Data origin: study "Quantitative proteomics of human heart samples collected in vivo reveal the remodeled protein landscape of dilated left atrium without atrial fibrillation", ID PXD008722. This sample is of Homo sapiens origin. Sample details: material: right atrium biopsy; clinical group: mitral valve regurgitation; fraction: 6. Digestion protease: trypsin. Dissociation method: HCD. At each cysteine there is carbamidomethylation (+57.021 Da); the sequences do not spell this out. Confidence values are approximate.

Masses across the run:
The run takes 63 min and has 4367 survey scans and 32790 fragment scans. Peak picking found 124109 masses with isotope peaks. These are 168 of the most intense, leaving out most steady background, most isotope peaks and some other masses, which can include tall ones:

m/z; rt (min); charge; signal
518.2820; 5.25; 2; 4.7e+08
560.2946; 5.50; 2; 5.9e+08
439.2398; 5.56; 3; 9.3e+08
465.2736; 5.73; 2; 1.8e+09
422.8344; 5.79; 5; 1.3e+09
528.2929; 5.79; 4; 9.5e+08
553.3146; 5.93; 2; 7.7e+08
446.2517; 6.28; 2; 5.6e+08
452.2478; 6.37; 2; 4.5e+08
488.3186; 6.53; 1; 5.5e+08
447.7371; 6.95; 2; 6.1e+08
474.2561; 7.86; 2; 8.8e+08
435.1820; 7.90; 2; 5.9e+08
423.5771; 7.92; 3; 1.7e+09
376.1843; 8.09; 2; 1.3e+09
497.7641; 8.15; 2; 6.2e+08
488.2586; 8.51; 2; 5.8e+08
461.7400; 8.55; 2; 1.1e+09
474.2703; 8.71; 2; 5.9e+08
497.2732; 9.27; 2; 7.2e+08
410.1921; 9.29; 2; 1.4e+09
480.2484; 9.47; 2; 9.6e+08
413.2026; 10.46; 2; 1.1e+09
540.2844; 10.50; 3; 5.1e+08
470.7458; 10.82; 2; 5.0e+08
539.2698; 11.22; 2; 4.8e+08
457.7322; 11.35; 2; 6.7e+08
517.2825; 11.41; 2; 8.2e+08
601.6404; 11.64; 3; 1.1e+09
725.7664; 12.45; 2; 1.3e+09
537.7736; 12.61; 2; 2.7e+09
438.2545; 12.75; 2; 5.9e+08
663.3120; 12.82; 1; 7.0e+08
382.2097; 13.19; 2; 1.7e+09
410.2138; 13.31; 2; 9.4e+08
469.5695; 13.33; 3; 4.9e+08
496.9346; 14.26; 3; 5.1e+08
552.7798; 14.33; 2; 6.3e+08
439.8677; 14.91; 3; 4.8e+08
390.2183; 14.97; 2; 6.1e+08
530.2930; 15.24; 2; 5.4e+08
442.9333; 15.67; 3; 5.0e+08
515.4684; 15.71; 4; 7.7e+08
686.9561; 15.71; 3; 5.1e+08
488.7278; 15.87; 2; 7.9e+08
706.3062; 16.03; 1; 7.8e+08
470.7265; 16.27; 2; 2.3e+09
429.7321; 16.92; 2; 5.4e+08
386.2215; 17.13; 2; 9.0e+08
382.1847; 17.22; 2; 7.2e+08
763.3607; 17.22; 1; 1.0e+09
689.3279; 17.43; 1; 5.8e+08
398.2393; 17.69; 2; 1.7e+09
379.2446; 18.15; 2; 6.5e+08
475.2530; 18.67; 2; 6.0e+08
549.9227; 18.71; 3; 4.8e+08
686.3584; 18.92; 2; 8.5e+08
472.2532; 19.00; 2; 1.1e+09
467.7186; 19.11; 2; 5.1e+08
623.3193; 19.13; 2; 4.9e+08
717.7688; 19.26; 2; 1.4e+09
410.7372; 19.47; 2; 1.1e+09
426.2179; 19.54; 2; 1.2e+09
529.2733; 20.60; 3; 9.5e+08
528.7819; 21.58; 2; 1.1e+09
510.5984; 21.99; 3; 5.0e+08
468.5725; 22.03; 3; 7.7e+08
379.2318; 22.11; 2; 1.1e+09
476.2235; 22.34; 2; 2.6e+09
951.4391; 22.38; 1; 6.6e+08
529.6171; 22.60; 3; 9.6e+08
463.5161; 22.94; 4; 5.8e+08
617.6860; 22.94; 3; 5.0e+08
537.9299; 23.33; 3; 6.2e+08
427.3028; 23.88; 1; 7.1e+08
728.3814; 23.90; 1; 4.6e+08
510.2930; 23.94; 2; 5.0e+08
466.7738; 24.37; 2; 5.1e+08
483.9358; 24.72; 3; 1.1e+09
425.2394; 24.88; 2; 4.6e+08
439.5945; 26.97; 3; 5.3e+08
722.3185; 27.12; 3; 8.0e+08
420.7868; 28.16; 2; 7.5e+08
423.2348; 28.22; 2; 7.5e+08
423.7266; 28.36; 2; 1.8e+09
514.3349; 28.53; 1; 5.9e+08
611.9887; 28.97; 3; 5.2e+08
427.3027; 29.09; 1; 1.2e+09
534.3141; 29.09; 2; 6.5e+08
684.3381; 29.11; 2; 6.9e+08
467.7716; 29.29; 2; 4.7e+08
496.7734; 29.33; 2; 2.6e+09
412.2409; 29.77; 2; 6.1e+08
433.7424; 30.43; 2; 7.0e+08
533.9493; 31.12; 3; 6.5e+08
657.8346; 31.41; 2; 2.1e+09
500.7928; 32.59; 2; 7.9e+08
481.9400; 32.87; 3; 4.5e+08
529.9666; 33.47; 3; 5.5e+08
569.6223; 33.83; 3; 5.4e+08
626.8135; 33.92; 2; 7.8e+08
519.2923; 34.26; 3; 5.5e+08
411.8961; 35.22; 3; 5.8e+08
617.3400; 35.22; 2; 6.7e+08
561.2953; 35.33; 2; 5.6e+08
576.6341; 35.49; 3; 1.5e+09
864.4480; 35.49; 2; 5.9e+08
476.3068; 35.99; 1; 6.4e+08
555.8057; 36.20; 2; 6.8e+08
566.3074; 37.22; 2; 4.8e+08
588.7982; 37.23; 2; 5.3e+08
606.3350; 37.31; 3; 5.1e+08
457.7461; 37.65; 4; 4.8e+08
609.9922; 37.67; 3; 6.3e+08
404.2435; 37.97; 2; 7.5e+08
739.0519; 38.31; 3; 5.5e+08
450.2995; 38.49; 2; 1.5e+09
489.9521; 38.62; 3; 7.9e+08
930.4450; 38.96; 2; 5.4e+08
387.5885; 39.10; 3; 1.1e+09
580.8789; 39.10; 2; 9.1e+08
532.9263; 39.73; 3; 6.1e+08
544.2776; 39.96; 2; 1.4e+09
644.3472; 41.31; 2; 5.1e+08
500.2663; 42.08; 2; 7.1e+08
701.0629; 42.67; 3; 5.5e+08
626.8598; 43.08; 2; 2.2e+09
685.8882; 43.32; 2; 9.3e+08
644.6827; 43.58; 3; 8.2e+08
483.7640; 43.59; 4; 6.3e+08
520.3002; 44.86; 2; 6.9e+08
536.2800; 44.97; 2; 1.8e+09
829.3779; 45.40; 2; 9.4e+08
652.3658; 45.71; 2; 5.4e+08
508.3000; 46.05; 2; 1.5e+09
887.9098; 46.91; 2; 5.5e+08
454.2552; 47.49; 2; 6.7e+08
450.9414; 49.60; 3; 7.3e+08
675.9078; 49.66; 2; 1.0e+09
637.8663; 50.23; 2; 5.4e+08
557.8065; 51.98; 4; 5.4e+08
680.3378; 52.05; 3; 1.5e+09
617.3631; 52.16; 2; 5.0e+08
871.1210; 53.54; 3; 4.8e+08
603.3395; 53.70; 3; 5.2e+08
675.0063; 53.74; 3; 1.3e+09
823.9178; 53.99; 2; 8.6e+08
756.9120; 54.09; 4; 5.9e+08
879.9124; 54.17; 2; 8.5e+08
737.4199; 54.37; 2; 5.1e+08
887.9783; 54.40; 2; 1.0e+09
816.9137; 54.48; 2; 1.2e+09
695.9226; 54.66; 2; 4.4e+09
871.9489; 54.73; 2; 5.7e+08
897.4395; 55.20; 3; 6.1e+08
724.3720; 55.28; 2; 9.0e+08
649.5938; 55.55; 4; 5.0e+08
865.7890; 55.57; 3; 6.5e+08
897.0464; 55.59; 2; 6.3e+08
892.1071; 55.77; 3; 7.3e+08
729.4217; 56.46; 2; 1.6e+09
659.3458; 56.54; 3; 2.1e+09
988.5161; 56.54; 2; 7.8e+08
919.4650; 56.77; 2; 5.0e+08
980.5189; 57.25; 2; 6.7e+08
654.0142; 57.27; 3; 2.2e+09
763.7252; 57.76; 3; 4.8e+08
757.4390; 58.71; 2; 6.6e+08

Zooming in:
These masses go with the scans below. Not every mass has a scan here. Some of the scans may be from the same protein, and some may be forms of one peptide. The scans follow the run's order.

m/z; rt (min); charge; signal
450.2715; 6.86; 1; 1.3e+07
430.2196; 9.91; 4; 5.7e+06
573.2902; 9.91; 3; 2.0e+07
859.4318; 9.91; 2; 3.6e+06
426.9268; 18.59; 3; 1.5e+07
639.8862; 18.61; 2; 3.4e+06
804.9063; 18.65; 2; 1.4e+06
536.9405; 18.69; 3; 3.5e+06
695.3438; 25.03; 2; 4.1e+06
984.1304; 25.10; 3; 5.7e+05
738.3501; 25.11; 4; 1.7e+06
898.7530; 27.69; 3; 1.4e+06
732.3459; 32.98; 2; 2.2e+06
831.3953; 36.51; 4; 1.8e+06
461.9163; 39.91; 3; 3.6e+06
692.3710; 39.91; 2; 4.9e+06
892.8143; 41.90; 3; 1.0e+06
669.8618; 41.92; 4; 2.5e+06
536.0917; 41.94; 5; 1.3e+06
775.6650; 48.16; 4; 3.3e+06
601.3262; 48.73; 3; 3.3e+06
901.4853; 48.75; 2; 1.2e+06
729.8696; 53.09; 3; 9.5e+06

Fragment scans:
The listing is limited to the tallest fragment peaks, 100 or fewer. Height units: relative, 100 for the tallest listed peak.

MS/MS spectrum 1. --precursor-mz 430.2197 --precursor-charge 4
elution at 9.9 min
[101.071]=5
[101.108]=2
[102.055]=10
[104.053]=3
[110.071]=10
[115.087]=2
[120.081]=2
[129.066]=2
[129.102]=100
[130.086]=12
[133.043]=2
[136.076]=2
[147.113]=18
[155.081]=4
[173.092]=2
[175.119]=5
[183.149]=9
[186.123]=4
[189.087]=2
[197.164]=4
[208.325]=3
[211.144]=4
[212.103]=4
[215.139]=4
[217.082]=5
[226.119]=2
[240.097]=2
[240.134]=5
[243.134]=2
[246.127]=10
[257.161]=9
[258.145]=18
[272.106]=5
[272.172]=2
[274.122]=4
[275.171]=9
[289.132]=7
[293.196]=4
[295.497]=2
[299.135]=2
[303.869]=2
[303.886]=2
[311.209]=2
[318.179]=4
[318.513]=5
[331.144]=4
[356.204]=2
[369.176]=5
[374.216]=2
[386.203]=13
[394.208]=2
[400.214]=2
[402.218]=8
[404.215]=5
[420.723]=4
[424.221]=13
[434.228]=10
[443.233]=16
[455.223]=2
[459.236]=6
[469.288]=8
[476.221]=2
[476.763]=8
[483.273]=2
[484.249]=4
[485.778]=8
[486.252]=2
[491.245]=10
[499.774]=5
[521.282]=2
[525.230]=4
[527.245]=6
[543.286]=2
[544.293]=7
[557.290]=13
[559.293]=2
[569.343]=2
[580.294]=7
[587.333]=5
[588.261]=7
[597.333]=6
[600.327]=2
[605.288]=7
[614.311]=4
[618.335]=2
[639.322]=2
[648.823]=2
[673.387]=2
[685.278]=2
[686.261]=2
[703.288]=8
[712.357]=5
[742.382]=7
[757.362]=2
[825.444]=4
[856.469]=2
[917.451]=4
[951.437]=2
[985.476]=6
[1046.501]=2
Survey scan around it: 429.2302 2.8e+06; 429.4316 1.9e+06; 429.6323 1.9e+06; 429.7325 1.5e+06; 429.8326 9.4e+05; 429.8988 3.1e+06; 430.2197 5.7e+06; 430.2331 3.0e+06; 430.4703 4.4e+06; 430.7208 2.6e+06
Best hit: KCIGKPGGSLDNSEQK
Confidence in the match: confident, 99%
Close rivals: none close
Source protein: Mitochondrial import inner membrane translocase subunit Tim13 (TIMM13, Q9Y5L4)
Explained peaks: {"imm(Q)": 101.071, "a1": 101.108, "imm(E)": 102.055, "y1-H2O": 129.102, "y1-NH3": 130.086, "imm(C(cam))": 133.043, "y1": 147.113, "internal-PGG": 212.103, "y4++": 246.127, "y2-H2O": 257.161, "y2-NH3": 258.145, "b2-NH3": 272.106, "y2": 275.171, "b2": 289.132, "internal-PGGS": 299.135, "internal-CIG": 331.144, "y3-H2O": 386.203, "b3": 402.218, "y3": 404.215, "b9-H2O++": 434.228, "b9++": 443.233, "b4": 459.236, "y4": 491.245, "b10++": 499.774, "internal-PGGSLD": 527.245, "b11++": 557.290, "b5": 587.333, "y5-NH3": 588.261, "y5": 605.288, "b12++": 614.311, "b13-H2O++": 648.823, "y6-NH3": 703.288}

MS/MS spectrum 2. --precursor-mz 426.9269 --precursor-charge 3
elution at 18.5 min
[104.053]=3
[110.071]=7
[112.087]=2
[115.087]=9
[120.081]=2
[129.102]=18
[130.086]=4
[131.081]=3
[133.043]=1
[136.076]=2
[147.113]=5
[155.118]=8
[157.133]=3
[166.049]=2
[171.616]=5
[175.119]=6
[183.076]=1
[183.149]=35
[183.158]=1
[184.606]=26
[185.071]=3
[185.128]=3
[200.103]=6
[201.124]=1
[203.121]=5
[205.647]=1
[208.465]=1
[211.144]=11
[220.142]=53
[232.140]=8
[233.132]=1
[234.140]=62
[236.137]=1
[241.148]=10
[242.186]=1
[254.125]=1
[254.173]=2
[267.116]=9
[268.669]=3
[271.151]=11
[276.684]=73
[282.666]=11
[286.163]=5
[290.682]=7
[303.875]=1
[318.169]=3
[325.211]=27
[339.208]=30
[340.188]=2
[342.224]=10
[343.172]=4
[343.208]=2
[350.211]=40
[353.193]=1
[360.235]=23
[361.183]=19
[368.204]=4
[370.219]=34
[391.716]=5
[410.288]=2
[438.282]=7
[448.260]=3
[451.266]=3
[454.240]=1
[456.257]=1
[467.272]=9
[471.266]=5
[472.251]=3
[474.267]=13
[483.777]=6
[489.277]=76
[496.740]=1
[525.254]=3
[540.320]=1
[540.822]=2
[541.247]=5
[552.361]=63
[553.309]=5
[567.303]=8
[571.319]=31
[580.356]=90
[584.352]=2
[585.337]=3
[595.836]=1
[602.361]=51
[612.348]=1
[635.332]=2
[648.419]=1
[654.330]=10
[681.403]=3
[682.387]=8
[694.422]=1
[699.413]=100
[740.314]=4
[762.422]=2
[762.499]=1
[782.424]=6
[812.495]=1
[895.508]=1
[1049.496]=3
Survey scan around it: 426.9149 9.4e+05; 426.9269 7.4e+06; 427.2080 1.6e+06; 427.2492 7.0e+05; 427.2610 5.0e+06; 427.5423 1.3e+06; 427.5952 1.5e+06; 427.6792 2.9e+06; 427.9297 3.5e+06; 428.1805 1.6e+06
Best hit: GGRVPLPIEGRK
Confidence in the match: confident, 99%
Close rivals: none close
Source protein: Alpha-sarcoglycan (SGCA, Q16586)
Explained peaks: {"imm(R-NH3)": 112.087, "y1-H2O": 129.102, "y1-NH3": 130.086, "y1": 147.113, "internal-PL-CO": 183.149, "internal-PL": 211.144, "b5++": 234.140, "y4-H2O++": 236.137, "b3-NH3": 254.125, "b3": 271.151, "b6++": 290.682, "b7++": 339.208, "internal-PIE": 340.188, "y3-H2O": 342.224, "internal-EGR": 343.172, "y3-NH3": 343.208, "y6++": 350.211, "b4-NH3": 353.193, "y3": 360.235, "b4": 370.219, "b9-H2O++": 451.266, "internal-IEGR": 456.257, "b5": 467.272, "y4-H2O": 471.266, "y4-NH3": 472.251, "y4": 489.277, "a6": 552.361, "internal-PIEGR": 553.309, "b6": 580.356, "y5-H2O": 584.352, "y5-NH3": 585.337, "y5": 602.361, "y6-H2O": 681.403, "y6-NH3": 682.387, "y6": 699.413, "y7": 812.495}

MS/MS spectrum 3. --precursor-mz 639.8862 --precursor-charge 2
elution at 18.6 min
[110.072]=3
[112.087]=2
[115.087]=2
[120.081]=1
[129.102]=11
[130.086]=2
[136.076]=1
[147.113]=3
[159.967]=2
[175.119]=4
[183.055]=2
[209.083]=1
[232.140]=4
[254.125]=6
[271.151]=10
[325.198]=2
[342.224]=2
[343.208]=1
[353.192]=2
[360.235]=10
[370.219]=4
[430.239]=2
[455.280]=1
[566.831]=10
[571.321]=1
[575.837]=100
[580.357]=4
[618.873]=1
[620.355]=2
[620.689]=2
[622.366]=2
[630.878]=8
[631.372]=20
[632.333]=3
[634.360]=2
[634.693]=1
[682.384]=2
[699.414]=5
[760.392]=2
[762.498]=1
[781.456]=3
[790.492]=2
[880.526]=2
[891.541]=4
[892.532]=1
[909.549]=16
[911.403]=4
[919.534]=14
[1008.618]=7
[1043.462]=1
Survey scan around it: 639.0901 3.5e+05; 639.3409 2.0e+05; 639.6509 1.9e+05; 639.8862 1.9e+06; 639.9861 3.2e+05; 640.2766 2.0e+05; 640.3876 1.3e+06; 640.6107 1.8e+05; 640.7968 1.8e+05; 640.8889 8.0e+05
Same neutral mass as scan 2, in a different charge state and at about the same time. Shared peaks include scan 2's b3, b4, b6, y1, y3 and y6.
Best hit: GGRVPLPIEGRK
Confidence in the match: confident, 99%
Close rivals: none close
Source protein: Alpha-sarcoglycan (SGCA, Q16586)
Explained peaks: {"imm(R-NH3)": 112.087, "y1-H2O": 129.102, "y1-NH3": 130.086, "y1": 147.113, "b3-NH3": 254.125, "b3": 271.151, "y3-H2O": 342.224, "y3-NH3": 343.208, "b4-NH3": 353.192, "y3": 360.235, "b4": 370.219, "y8++": 455.280, "b11++": 566.831, "b6": 580.357, "p-H2O++": 630.878, "p-NH3++": 631.372, "y6-NH3": 682.384, "y6": 699.414, "a8": 762.498, "b8": 790.492, "y8-H2O": 891.541, "y8-NH3": 892.532, "y8": 909.549, "b9": 919.534, "y9": 1008.618}

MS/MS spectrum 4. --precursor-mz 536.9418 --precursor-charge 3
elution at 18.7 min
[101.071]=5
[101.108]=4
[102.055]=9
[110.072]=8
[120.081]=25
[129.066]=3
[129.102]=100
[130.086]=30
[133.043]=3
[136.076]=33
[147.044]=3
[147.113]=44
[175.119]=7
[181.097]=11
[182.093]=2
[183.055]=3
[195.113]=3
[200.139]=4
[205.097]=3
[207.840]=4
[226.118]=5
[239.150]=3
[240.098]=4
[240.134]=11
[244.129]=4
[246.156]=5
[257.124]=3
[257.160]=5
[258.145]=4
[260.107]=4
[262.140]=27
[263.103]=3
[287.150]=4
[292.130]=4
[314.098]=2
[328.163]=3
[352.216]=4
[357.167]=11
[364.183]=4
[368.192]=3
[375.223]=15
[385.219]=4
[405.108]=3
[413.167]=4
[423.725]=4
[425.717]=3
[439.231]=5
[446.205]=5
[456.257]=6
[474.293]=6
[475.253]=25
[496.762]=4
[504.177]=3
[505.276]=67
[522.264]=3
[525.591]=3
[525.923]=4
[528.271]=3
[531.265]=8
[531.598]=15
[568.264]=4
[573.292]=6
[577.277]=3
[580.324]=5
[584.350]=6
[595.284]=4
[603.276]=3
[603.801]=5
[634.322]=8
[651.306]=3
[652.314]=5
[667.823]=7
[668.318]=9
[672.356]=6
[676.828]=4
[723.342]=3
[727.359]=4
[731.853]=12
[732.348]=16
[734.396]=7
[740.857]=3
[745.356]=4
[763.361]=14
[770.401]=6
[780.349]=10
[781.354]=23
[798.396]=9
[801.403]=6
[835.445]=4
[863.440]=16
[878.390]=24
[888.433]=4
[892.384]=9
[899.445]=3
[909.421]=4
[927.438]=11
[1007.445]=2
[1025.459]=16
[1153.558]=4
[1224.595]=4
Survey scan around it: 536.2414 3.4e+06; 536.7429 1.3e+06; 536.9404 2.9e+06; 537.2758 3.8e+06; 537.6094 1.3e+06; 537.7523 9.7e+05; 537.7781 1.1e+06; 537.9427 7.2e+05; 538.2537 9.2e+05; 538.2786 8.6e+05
Best hit: KQQAKFDECVLDK
Confidence in the match: confident, 99%
Close rivals: none close
Source protein: NADH dehydrogenase [ubiquinone] 1 alpha subcomplex subunit 8 (NDUFA8, P51970)
Explained peaks: {"imm(Q)": 101.071, "a1": 101.108, "imm(E)": 102.055, "b2-H2O++": 120.081, "y1-H2O": 129.102, "y1-NH3": 130.086, "imm(C(cam))": 133.043, "y1": 147.113, "b2-H2O": 239.150, "b2-NH3": 240.134, "y2-H2O": 244.129, "b2": 257.160, "y2": 262.140, "internal-QQA": 328.163, "b3-NH3": 368.192, "y3": 375.223, "b3": 385.219, "internal-DEC": 405.108, "b7++": 423.725, "b4-NH3": 439.231, "b4": 456.257, "y4": 474.293, "internal-DECV": 504.177, "p-NH3+++": 531.265, "b9++": 568.264, "y9++": 577.277, "b5": 584.350, "y5": 634.322, "y11-H2O++": 667.823, "y11-NH3++": 668.318, "y11++": 676.828, "b12-NH3++": 723.342, "b12++": 731.853, "y12-NH3++": 732.348, "y12++": 740.857, "y6-H2O": 745.356, "y6": 763.361, "y7": 878.390, "y8-H2O": 1007.445, "y8": 1025.459, "y9": 1153.558, "y10": 1224.595}

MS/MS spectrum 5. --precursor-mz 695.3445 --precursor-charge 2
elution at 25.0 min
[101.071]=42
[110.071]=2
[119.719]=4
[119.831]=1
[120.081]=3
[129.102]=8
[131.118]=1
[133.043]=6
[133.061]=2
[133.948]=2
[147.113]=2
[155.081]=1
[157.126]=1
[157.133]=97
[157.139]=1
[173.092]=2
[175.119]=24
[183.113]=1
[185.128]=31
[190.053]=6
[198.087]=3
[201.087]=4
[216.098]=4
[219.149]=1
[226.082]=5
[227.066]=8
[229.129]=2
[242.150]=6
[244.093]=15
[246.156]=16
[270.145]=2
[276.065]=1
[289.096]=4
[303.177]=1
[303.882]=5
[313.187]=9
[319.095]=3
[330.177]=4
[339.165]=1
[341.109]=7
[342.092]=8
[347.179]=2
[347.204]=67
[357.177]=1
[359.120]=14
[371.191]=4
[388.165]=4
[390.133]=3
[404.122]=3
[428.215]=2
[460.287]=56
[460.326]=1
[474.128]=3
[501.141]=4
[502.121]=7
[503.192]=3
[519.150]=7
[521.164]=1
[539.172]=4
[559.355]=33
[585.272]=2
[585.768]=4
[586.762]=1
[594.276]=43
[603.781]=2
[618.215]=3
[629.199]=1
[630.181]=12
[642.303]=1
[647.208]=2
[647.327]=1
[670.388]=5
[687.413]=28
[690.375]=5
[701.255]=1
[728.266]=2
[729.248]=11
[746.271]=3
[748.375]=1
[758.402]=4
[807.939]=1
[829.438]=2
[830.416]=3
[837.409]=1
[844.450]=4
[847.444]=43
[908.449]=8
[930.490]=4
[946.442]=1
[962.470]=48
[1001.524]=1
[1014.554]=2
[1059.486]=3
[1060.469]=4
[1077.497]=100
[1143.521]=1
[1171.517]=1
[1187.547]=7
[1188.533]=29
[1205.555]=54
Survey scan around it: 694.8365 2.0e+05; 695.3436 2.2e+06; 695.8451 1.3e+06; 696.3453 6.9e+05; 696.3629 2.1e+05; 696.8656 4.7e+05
Best hit: AIQDDCQVITAR
Confidence in the match: confident, 99%
Close rivals: none close
Source protein: Vacuolar protein sorting-associated protein 51 homolog (VPS51, Q9UID3)
Explained peaks: {"imm(Q)": 101.071, "imm(C(cam))": 133.043, "internal-TA-H2O": 155.081, "a2": 157.133, "internal-TA": 173.092, "y1": 175.119, "b2": 185.128, "internal-QD-CO": 216.098, "y2-NH3": 229.129, "internal-IQ": 242.150, "internal-QD": 244.093, "y2": 246.156, "internal-DC": 276.065, "internal-CQ": 289.096, "b3": 313.187, "y3-NH3": 330.177, "y3": 347.204, "internal-IQD": 357.177, "internal-QDD": 359.120, "internal-CQV": 388.165, "internal-DCQ": 404.122, "b4": 428.215, "y4": 460.287, "internal-DCQV": 503.192, "internal-QDDC": 519.150, "y5": 559.355, "y10-H2O++": 594.276, "y6-NH3": 670.388, "y6": 687.413, "y7-H2O": 829.438, "y7-NH3": 830.416, "y7": 847.444, "y8": 962.470, "y9-H2O": 1059.486, "y9-NH3": 1060.469, "y9": 1077.497, "y10-H2O": 1187.547, "y10-NH3": 1188.533, "y10": 1205.555}

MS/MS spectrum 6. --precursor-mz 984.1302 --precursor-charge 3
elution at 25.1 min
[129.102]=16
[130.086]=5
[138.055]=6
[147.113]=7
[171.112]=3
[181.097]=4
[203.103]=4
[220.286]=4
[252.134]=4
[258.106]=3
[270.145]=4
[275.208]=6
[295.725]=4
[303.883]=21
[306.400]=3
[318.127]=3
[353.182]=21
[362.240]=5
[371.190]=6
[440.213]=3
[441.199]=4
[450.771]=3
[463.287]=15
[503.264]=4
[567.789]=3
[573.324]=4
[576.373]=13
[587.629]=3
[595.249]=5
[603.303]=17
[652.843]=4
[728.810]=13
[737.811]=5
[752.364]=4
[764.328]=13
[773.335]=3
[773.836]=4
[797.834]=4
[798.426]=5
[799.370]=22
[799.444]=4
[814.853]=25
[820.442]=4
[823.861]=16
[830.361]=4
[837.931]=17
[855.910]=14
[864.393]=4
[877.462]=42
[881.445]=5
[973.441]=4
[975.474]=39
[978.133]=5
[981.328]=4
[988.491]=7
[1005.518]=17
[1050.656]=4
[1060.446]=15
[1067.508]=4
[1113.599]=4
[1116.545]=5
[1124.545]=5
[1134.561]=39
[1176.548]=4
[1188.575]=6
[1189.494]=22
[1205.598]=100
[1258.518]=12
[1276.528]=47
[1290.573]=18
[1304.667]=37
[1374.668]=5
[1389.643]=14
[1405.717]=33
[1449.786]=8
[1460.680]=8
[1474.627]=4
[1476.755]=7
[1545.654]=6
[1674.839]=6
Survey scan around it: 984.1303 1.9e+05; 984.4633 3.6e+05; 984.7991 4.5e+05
Best hit: TTDEGAKNNEESPTATVAEQGEDITSKK
Confidence in the match: confident, 99%
Close rivals: none close
Source protein: Peptidyl-prolyl cis-trans isomerase FKBP5 (FKBP5, Q13451)
Explained peaks: {"y1-H2O": 129.102, "y1-NH3": 130.086, "y1": 147.113, "internal-VA": 171.112, "b2": 203.103, "internal-PTA-H2O": 252.134, "internal-EQ": 258.106, "internal-PTA": 270.145, "y2": 275.208, "b3": 318.127, "y3": 362.240, "internal-PTAT": 371.190, "y4": 463.287, "y9++": 503.264, "y10++": 567.789, "y5": 576.373, "b11++": 595.249, "y11++": 603.303, "y12++": 652.843, "b14-H2O++": 728.810, "b14++": 737.811, "b15-H2O++": 764.328, "b15++": 773.335, "b15++ M+1": 773.836, "b16-H2O++": 814.853, "y7": 820.442, "b16++": 823.861, "y16++": 837.931, "b17-H2O++": 864.393, "y8": 877.462, "y17++": 881.445, "b19++": 973.441, "p-H2O+++": 978.133, "y9-NH3": 988.491, "y9": 1005.518, "b10": 1060.446, "y20++": 1067.508, "y10-H2O": 1116.545, "y10": 1134.561, "y22++": 1188.575, "b11": 1189.494, "y11": 1205.598, "b12-H2O": 1258.518, "b12": 1276.528, "y12": 1304.667, "y13": 1405.717, "b14": 1474.627, "y14": 1476.755, "b15": 1545.654, "y16": 1674.839}

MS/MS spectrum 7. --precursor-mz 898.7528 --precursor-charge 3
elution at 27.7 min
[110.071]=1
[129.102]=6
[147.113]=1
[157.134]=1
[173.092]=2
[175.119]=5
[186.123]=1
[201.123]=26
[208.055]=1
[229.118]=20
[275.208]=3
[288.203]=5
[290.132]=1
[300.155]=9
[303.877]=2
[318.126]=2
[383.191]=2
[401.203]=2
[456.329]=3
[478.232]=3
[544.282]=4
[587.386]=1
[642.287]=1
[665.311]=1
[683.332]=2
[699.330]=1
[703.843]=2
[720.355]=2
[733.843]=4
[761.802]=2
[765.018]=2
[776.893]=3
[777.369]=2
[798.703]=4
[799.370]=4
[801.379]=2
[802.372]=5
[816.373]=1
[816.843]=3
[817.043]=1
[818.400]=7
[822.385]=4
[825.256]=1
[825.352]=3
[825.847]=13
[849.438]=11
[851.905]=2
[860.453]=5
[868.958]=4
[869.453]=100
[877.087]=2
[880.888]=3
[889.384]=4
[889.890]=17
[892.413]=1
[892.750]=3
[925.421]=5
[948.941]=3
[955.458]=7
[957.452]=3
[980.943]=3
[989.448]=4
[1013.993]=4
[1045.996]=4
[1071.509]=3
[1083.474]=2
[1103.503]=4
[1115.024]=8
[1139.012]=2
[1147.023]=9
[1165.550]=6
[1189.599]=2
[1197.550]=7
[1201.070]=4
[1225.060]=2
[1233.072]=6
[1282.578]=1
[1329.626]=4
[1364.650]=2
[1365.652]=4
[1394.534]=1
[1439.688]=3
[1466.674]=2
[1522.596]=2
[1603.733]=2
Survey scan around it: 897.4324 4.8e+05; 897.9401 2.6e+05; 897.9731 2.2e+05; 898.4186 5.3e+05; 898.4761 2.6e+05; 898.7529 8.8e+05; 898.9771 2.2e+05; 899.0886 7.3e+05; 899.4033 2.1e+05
Best hit: DLATSDIQM(ox)VHHCTIHGNTEELR via the M+1 peak
Confidence in the match: confident, 99%
Close rivals: none close
Source protein: Alpha-sarcoglycan (SGCA, Q16586)
Explained peaks: {"imm(H)": 110.071, "y1": 175.119, "a2": 201.123, "b2": 229.118, "y2": 288.203, "b3": 300.155, "b4-H2O": 383.191, "b4": 401.203, "y8++": 478.232, "y11++": 665.311, "y12++": 733.843, "y20+++": 798.703, "y7-NH3": 801.379, "y13++": 802.372, "y7": 818.400, "y21+++": 822.385, "y14++": 851.905, "p-CH4SO+++": 877.087, "p-H2O+++": 892.413, "p-H2O+++ M+1": 892.750, "y15++": 925.421, "y8": 955.458, "y16-CH4SO++": 957.452, "y16-NH3++": 980.943, "y16++": 989.448, "y17-CH4SO++": 1013.993, "y17++": 1045.996, "y18-CH4SO++": 1071.509, "y18++": 1103.503, "y19-CH4SO++": 1115.024, "b20++": 1139.012, "y19++": 1147.023, "y20-CH4SO++": 1165.550, "y20++": 1197.550, "y21-CH4SO++": 1201.070, "y21++": 1233.072, "y11": 1329.626, "y12": 1466.674, "y13": 1603.733}

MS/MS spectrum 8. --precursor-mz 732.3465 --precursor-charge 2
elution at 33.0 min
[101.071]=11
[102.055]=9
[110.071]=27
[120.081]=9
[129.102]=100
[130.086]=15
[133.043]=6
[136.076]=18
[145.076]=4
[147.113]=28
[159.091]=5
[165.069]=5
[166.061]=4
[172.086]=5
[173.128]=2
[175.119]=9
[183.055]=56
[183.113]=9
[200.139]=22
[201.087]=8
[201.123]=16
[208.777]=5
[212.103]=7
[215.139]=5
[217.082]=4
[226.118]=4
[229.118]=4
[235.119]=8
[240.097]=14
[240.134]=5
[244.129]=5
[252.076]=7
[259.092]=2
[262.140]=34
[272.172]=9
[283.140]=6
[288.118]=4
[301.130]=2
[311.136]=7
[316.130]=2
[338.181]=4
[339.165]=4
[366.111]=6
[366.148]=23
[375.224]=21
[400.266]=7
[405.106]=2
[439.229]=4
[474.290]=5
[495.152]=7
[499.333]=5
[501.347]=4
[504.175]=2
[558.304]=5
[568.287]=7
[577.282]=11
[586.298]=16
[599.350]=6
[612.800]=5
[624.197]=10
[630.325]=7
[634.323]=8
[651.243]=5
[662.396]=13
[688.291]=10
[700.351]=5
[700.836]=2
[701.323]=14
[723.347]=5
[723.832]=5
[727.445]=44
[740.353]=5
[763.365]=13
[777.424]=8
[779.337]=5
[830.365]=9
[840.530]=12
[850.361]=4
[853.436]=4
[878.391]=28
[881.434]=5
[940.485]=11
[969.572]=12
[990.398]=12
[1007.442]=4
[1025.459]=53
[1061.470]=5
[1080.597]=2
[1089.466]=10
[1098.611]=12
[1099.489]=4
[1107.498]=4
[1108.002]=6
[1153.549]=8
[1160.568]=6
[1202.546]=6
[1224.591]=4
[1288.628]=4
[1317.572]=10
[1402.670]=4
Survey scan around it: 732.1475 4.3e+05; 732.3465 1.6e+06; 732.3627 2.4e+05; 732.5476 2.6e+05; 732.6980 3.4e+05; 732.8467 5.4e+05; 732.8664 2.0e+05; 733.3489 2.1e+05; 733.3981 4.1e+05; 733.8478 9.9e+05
Relative to scan 4, the neutral mass is about 145.13 Da lighter. The peaks in common include scan 4's y4, y5, y6, y7, y8, y9, y9++ and y10. Moved by the same mass: scan 4's b3 to 240.097 (b2 here), b4 to 311.136 (b3 here), b5 to 439.229 (b4 here).
Best hit: (pyro)-QQAKFDECVLDK
Confidence in the match: confident, 99%
Close rivals: none close
Source protein: NADH dehydrogenase [ubiquinone] 1 alpha subcomplex subunit 8 (NDUFA8, P51970)
Explained peaks: {"imm(Q)": 101.071, "imm(E)": 102.055, "imm(F)": 120.081, "y1-H2O": 129.102, "y1-NH3": 130.086, "imm(C(cam))": 133.043, "y1": 147.113, "a2": 212.103, "b2": 240.097, "y2-H2O": 244.129, "y2": 262.140, "a3": 283.140, "b3": 311.136, "y3": 375.224, "internal-DEC": 405.106, "b4": 439.229, "y4": 474.290, "internal-DECV": 504.175, "a5": 558.304, "b5-H2O": 568.287, "y9++": 577.282, "b5": 586.298, "y10++": 612.800, "y5": 634.323, "b6": 701.323, "p-NH3++": 723.832, "y6": 763.365, "b7": 830.365, "y7": 878.391, "b8": 990.398, "y8-H2O": 1007.442, "y8": 1025.459, "a9": 1061.470, "b9": 1089.466, "y9": 1153.549, "b10": 1202.546, "y10": 1224.591, "b11": 1317.572}

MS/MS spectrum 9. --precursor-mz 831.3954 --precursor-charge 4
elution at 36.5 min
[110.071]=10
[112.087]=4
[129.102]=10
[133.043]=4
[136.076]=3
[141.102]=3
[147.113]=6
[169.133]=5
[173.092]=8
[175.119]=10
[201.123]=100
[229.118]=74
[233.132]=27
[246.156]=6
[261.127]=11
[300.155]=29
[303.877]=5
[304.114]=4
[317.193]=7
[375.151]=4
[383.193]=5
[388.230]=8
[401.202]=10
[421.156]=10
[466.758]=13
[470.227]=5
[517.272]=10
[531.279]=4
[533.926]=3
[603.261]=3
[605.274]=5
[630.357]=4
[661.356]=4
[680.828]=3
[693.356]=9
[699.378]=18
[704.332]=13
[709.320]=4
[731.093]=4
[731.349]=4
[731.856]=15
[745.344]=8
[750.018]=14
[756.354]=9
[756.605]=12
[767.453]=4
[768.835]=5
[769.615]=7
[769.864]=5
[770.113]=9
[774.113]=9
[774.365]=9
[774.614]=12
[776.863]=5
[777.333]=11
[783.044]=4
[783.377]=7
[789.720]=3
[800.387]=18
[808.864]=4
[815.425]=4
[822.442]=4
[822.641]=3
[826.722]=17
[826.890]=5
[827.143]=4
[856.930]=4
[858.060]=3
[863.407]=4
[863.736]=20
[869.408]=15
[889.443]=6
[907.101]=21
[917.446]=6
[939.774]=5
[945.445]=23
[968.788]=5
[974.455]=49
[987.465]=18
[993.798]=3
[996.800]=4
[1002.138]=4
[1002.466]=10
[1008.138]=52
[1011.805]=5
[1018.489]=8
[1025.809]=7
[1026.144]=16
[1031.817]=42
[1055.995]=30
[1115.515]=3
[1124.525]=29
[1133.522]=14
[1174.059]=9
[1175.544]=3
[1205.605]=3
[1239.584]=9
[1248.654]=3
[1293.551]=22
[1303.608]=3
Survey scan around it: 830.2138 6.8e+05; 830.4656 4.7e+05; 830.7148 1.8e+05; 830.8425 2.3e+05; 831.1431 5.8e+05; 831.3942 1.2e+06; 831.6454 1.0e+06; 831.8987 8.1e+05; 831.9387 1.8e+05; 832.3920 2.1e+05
Best hit: DLATSDIQMVHHCTIHGNTEELRQMAASR via the M+1 peak
Confidence in the match: confident, 99%
Close rivals: none close
Source protein: Alpha-sarcoglycan (SGCA, Q16586)
Explained peaks: {"imm(H)": 110.071, "imm(R-NH3)": 112.087, "imm(C(cam))": 133.043, "internal-AT": 173.092, "y1": 175.119, "a2": 201.123, "b2": 229.118, "b3": 300.155, "internal-TSD": 304.114, "internal-ATSD": 375.151, "b4-H2O": 383.193, "b4": 401.202, "y8++": 466.758, "b5-H2O": 470.227, "y9++": 531.279, "y14+++": 533.926, "b6": 603.261, "y18+++": 704.332, "y13++": 731.856, "y19+++": 750.018, "y26++++": 756.354, "y26++++ M+1": 756.605, "y27++++": 774.113, "y27++++ M+1": 774.365, "y27++++ M+2": 774.614, "y20+++": 783.044, "y20+++ M+1": 783.377, "y14++": 800.387, "y21+++": 826.722, "p-NH3++++": 826.890, "p-NH3++++ M+1": 827.143, "y15++": 856.930, "y22+++": 869.408, "y23+++": 907.101, "y24+++": 945.445, "y25+++": 974.455, "y17++": 987.465, "y26+++": 1008.138, "y27+++": 1031.817, "y18++": 1055.995, "y19-H2O++": 1115.515, "y19++": 1124.525, "y20++": 1174.059, "y21++": 1239.584, "y22++": 1303.608}

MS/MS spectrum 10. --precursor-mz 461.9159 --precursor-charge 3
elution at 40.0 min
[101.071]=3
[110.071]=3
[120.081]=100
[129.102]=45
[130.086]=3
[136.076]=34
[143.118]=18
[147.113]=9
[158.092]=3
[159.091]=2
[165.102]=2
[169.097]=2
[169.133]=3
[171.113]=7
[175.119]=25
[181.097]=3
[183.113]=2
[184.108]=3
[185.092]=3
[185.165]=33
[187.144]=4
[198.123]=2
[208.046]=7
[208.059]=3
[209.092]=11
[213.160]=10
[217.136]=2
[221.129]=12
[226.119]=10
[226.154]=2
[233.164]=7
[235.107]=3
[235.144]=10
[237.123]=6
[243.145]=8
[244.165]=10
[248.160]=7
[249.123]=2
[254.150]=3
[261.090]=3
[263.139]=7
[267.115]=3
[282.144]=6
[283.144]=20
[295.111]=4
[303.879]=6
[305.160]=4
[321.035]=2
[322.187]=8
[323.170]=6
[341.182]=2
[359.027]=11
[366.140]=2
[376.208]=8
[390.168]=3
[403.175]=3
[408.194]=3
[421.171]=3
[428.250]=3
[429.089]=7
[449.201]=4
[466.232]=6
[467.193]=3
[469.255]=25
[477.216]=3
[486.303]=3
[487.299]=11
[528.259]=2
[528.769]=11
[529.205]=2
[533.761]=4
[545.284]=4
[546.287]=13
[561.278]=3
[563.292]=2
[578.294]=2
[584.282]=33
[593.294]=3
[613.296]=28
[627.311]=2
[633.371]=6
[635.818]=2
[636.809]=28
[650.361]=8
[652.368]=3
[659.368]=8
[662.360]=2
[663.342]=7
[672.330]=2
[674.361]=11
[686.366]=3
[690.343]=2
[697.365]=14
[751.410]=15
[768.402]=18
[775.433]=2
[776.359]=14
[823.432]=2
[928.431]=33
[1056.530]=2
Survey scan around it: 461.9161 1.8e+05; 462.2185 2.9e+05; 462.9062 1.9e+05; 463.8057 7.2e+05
Best hit: LVNKCALDFFR via the M+1 peak
Confidence in the match: confident, 99%
Close rivals: none close
Source protein: NADH dehydrogenase [ubiquinone] 1 alpha subcomplex subunit 8 (NDUFA8, P51970)
Explained peaks: {"imm(F)": 120.081, "y1-NH3": 158.092, "y1": 175.119, "a2": 185.165, "b2": 213.160, "y2-NH3": 305.160, "y2": 322.187, "internal-NKC": 403.175, "y3": 469.255, "y8++": 528.769, "y4": 584.282, "b6": 686.366, "y5": 697.365, "y6": 768.402, "y7": 928.431, "y8": 1056.530}

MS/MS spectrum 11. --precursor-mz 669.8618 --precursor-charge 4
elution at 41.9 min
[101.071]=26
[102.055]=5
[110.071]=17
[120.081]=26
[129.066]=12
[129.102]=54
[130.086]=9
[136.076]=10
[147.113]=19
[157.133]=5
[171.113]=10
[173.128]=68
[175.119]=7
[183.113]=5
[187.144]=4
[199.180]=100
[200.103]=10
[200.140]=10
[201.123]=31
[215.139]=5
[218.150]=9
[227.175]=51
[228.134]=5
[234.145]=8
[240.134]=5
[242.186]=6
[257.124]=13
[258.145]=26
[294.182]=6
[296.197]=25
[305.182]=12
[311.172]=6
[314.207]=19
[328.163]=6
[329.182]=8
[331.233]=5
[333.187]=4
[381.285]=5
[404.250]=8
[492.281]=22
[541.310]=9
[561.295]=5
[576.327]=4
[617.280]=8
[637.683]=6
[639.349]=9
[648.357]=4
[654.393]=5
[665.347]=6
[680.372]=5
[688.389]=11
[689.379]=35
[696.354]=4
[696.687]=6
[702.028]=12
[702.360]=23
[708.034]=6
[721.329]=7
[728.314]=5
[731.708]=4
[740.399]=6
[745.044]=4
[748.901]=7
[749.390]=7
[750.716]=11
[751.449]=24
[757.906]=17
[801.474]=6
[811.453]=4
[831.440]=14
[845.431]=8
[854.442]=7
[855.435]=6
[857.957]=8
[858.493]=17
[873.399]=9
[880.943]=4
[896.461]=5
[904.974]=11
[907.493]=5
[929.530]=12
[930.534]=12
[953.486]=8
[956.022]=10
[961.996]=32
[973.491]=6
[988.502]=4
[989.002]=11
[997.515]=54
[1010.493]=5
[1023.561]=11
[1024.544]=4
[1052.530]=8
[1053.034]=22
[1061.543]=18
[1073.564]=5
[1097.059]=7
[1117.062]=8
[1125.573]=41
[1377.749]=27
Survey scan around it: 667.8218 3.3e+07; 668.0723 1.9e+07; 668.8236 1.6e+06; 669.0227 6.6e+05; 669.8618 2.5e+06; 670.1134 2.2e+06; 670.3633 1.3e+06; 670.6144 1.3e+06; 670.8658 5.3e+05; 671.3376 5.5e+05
Best hit: LLSLGAQANFFHPEKGNTPLHVASK
Confidence in the match: confident, 99%
Close rivals: none close
Source protein: ARF GTPase-activating protein GIT2 (GIT2, Q14161)
Explained peaks: {"imm(Q)": 101.071, "imm(E)": 102.055, "imm(H)": 110.071, "imm(F)": 120.081, "internal-GA": 129.066, "y1-H2O": 129.102, "y1-NH3": 130.086, "y1": 147.113, "internal-LG": 171.113, "internal-LS-CO": 173.128, "internal-LS-H2O": 183.113, "a2": 199.180, "internal-AQ": 200.103, "internal-LS": 201.123, "b2": 227.175, "y2": 234.145, "internal-EK-H2O": 240.134, "internal-GAQ": 257.124, "internal-EK": 258.145, "b3-H2O": 296.197, "y3": 305.182, "b3": 314.207, "internal-GAQA": 328.163, "internal-SLGA": 329.182, "y4": 404.250, "y5": 541.310, "y11++": 576.327, "y6": 654.393, "y18+++": 665.347, "y13-H2O++": 680.372, "y13++": 689.379, "y19+++": 708.034, "y20+++": 731.708, "y14-H2O++": 748.901, "y14-NH3++": 749.390, "y21+++": 750.716, "y7": 751.449, "y14++": 757.906, "y15++": 831.440, "y16-NH3++": 896.461, "y16++": 904.974, "y17-NH3++": 953.486, "y17++": 961.996, "y18-H2O++": 988.502, "y18-NH3++": 989.002, "y18++": 997.515, "y10": 1023.561, "y19-H2O++": 1052.530, "y19-NH3++": 1053.034, "y19++": 1061.543, "y20++": 1097.059, "y21-NH3++": 1117.062, "y21++": 1125.573, "y13": 1377.749}
Likely co-fragmented peptide: LKQMFGNADM(ox)NTFPTFK, 3+, precursor 669.32. Ions: b2 242.186, y2 294.182, y4 492.281, y5 639.349, b5 648.357, y6 740.399, y7 854.442

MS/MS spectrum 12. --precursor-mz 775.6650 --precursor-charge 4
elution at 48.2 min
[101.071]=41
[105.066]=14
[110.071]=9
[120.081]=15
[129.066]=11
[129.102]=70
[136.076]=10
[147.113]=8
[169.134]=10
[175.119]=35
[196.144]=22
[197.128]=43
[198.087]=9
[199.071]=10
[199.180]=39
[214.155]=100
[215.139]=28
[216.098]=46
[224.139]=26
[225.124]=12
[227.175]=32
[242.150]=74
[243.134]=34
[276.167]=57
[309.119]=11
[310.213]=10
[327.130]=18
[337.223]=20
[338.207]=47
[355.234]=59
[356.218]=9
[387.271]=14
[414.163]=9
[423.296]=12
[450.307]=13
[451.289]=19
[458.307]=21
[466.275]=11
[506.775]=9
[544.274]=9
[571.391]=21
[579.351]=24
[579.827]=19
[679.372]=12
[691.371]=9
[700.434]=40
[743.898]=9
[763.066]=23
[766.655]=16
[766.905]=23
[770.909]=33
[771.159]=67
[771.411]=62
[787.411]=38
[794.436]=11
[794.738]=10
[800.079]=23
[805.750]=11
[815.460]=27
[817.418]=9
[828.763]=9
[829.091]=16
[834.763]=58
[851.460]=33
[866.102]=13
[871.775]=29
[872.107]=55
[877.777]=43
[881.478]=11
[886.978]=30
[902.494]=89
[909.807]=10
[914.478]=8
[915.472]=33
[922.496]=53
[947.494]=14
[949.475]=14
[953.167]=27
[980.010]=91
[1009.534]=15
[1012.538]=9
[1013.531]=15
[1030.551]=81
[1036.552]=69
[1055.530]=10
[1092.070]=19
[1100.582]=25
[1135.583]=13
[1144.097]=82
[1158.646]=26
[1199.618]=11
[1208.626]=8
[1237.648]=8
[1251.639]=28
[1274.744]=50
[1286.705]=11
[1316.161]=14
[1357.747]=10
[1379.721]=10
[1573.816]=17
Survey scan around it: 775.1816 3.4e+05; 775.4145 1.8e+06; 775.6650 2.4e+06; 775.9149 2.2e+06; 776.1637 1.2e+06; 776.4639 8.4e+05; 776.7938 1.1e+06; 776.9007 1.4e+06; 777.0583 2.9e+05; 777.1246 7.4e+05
Best hit: no peptide assigned

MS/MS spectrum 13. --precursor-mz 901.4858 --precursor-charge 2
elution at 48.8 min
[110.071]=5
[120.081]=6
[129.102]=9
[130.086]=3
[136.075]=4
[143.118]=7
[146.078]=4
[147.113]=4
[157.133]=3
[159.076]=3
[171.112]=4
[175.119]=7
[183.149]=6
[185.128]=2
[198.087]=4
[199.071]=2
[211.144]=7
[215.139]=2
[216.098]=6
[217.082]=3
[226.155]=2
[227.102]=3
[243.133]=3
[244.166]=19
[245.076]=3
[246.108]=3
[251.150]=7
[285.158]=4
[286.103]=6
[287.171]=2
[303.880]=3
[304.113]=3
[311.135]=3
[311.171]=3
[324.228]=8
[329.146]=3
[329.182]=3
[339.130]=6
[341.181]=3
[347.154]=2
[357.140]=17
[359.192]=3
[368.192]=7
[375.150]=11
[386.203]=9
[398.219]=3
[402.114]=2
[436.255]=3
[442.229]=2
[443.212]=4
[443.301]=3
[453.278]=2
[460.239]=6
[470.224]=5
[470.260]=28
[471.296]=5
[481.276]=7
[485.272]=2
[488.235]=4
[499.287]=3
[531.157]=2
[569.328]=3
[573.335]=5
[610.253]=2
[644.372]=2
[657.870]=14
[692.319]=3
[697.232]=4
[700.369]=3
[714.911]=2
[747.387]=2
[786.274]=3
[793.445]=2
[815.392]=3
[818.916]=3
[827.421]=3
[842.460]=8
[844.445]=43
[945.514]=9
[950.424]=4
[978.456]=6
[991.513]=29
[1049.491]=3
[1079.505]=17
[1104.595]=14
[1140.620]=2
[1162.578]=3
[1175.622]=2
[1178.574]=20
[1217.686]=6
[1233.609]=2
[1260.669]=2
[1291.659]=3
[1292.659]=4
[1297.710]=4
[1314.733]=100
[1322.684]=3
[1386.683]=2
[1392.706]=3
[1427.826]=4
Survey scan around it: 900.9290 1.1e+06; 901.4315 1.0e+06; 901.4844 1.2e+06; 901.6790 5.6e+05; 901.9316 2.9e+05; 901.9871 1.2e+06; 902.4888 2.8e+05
Best hit: ESSALPLLFPCGNLKR
Confidence in the match: confident, 99%
Close rivals: none close
Source protein: Uroporphyrinogen-III synthase (Mgu, P10746)
Explained peaks: {"imm(F)": 120.081, "internal-AL-CO": 157.133, "internal-SA": 159.076, "y1": 175.119, "internal-LP-CO": 183.149, "internal-AL": 185.128, "b2-H2O": 199.071, "internal-LP": 211.144, "b2": 217.082, "internal-SSA": 246.108, "internal-GNL": 285.158, "b3-H2O": 286.103, "b3": 304.113, "internal-LPL": 324.228, "a4": 347.154, "b4-H2O": 357.140, "internal-SSAL": 359.192, "b4": 375.150, "a5": 460.239, "b5-H2O": 470.224, "internal-PLLF": 471.296, "b5": 488.235, "y11++": 657.870, "y6": 747.387, "y14++": 793.445, "y7-NH3": 827.421, "y7": 844.445, "y8": 991.513, "y9": 1104.595, "y10": 1217.686, "y11-NH3": 1297.710, "y11": 1314.733, "y12": 1427.826}

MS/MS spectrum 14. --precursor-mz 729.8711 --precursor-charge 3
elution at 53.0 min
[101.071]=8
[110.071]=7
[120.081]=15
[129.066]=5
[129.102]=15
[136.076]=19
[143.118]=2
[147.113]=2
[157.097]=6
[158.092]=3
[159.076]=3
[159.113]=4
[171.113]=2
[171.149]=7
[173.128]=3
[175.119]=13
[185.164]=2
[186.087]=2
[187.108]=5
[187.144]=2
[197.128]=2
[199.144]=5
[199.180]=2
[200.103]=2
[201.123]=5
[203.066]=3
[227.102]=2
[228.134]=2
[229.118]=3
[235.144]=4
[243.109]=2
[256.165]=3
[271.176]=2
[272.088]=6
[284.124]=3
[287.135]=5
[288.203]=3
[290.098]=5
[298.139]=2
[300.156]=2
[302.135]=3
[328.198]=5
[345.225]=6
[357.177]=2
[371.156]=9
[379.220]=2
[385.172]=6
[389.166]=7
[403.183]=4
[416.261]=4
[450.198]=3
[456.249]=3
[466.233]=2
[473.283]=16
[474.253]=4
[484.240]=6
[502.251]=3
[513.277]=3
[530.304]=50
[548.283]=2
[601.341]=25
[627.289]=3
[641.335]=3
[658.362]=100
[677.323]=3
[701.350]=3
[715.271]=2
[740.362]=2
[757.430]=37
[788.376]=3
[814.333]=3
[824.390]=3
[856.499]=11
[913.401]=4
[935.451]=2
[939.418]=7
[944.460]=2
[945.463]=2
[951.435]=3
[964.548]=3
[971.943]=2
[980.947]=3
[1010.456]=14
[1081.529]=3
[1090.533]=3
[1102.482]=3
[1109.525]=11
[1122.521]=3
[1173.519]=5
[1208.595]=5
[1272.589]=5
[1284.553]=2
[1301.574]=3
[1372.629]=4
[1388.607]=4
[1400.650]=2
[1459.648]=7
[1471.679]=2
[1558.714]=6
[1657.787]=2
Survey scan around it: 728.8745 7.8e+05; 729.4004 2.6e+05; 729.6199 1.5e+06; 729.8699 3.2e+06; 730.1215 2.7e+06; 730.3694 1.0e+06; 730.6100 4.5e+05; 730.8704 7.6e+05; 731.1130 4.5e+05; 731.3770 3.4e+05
Best hit: unknown

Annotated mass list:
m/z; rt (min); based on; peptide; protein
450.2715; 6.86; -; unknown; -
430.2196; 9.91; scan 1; KCIGKPGGSLDNSEQK; TIMM13
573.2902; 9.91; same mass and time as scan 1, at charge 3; KCIGKPGGSLDNSEQK; TIMM13
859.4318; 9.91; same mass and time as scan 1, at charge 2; KCIGKPGGSLDNSEQK; TIMM13
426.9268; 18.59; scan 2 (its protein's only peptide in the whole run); GGRVPLPIEGRK; SGCA (rests on one peptide)
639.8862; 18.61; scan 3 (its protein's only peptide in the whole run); GGRVPLPIEGRK; SGCA (rests on one peptide)
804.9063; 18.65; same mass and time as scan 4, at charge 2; KQQAKFDECVLDK; NDUFA8
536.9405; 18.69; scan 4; KQQAKFDECVLDK; NDUFA8
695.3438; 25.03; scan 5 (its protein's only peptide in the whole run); AIQDDCQVITAR; VPS51 (rests on one peptide)
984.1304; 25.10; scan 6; TTDEGAKNNEESPTATVAEQGEDITSKK; FKBP5
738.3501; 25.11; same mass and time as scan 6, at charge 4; TTDEGAKNNEESPTATVAEQGEDITSKK; FKBP5
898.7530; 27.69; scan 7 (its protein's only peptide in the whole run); DLATSDIQM(ox)VHHCTIHGNTEELR via the M+1 peak; SGCA (rests on one peptide)
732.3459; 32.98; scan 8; (pyro)-QQAKFDECVLDK; NDUFA8
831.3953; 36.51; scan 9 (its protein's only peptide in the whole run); DLATSDIQMVHHCTIHGNTEELRQMAASR via the M+1 peak; SGCA (rests on one peptide)
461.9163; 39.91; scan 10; LVNKCALDFFR via the M+1 peak; NDUFA8
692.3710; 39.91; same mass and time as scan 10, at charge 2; LVNKCALDFFR via the M+1 peak; NDUFA8
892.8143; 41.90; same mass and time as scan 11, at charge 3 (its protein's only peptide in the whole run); LLSLGAQANFFHPEKGNTPLHVASK; GIT2 (rests on one peptide)
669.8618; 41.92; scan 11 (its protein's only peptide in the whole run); LLSLGAQANFFHPEKGNTPLHVASK; GIT2 (rests on one peptide)
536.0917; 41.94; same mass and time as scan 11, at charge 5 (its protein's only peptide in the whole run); LLSLGAQANFFHPEKGNTPLHVASK; GIT2 (rests on one peptide)
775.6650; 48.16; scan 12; unknown; -
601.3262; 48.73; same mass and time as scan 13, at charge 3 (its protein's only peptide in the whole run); ESSALPLLFPCGNLKR; Mgu (rests on one peptide)
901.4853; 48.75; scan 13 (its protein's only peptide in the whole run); ESSALPLLFPCGNLKR; Mgu (rests on one peptide)
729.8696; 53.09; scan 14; unknown; -

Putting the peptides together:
- Scans 2, 3, 7 and 9: 3 peptides of Alpha-sarcoglycan (SGCA, Q16586). These scans cover residues 182-193 and 323-351 of its 387 residues.
- Scans 4, 8 and 10: 3 peptides of NADH dehydrogenase [ubiquinone] 1 alpha subcomplex subunit 8 (NDUFA8, P51970). These scans cover residues 62-72 and 102-114 of its 172 residues.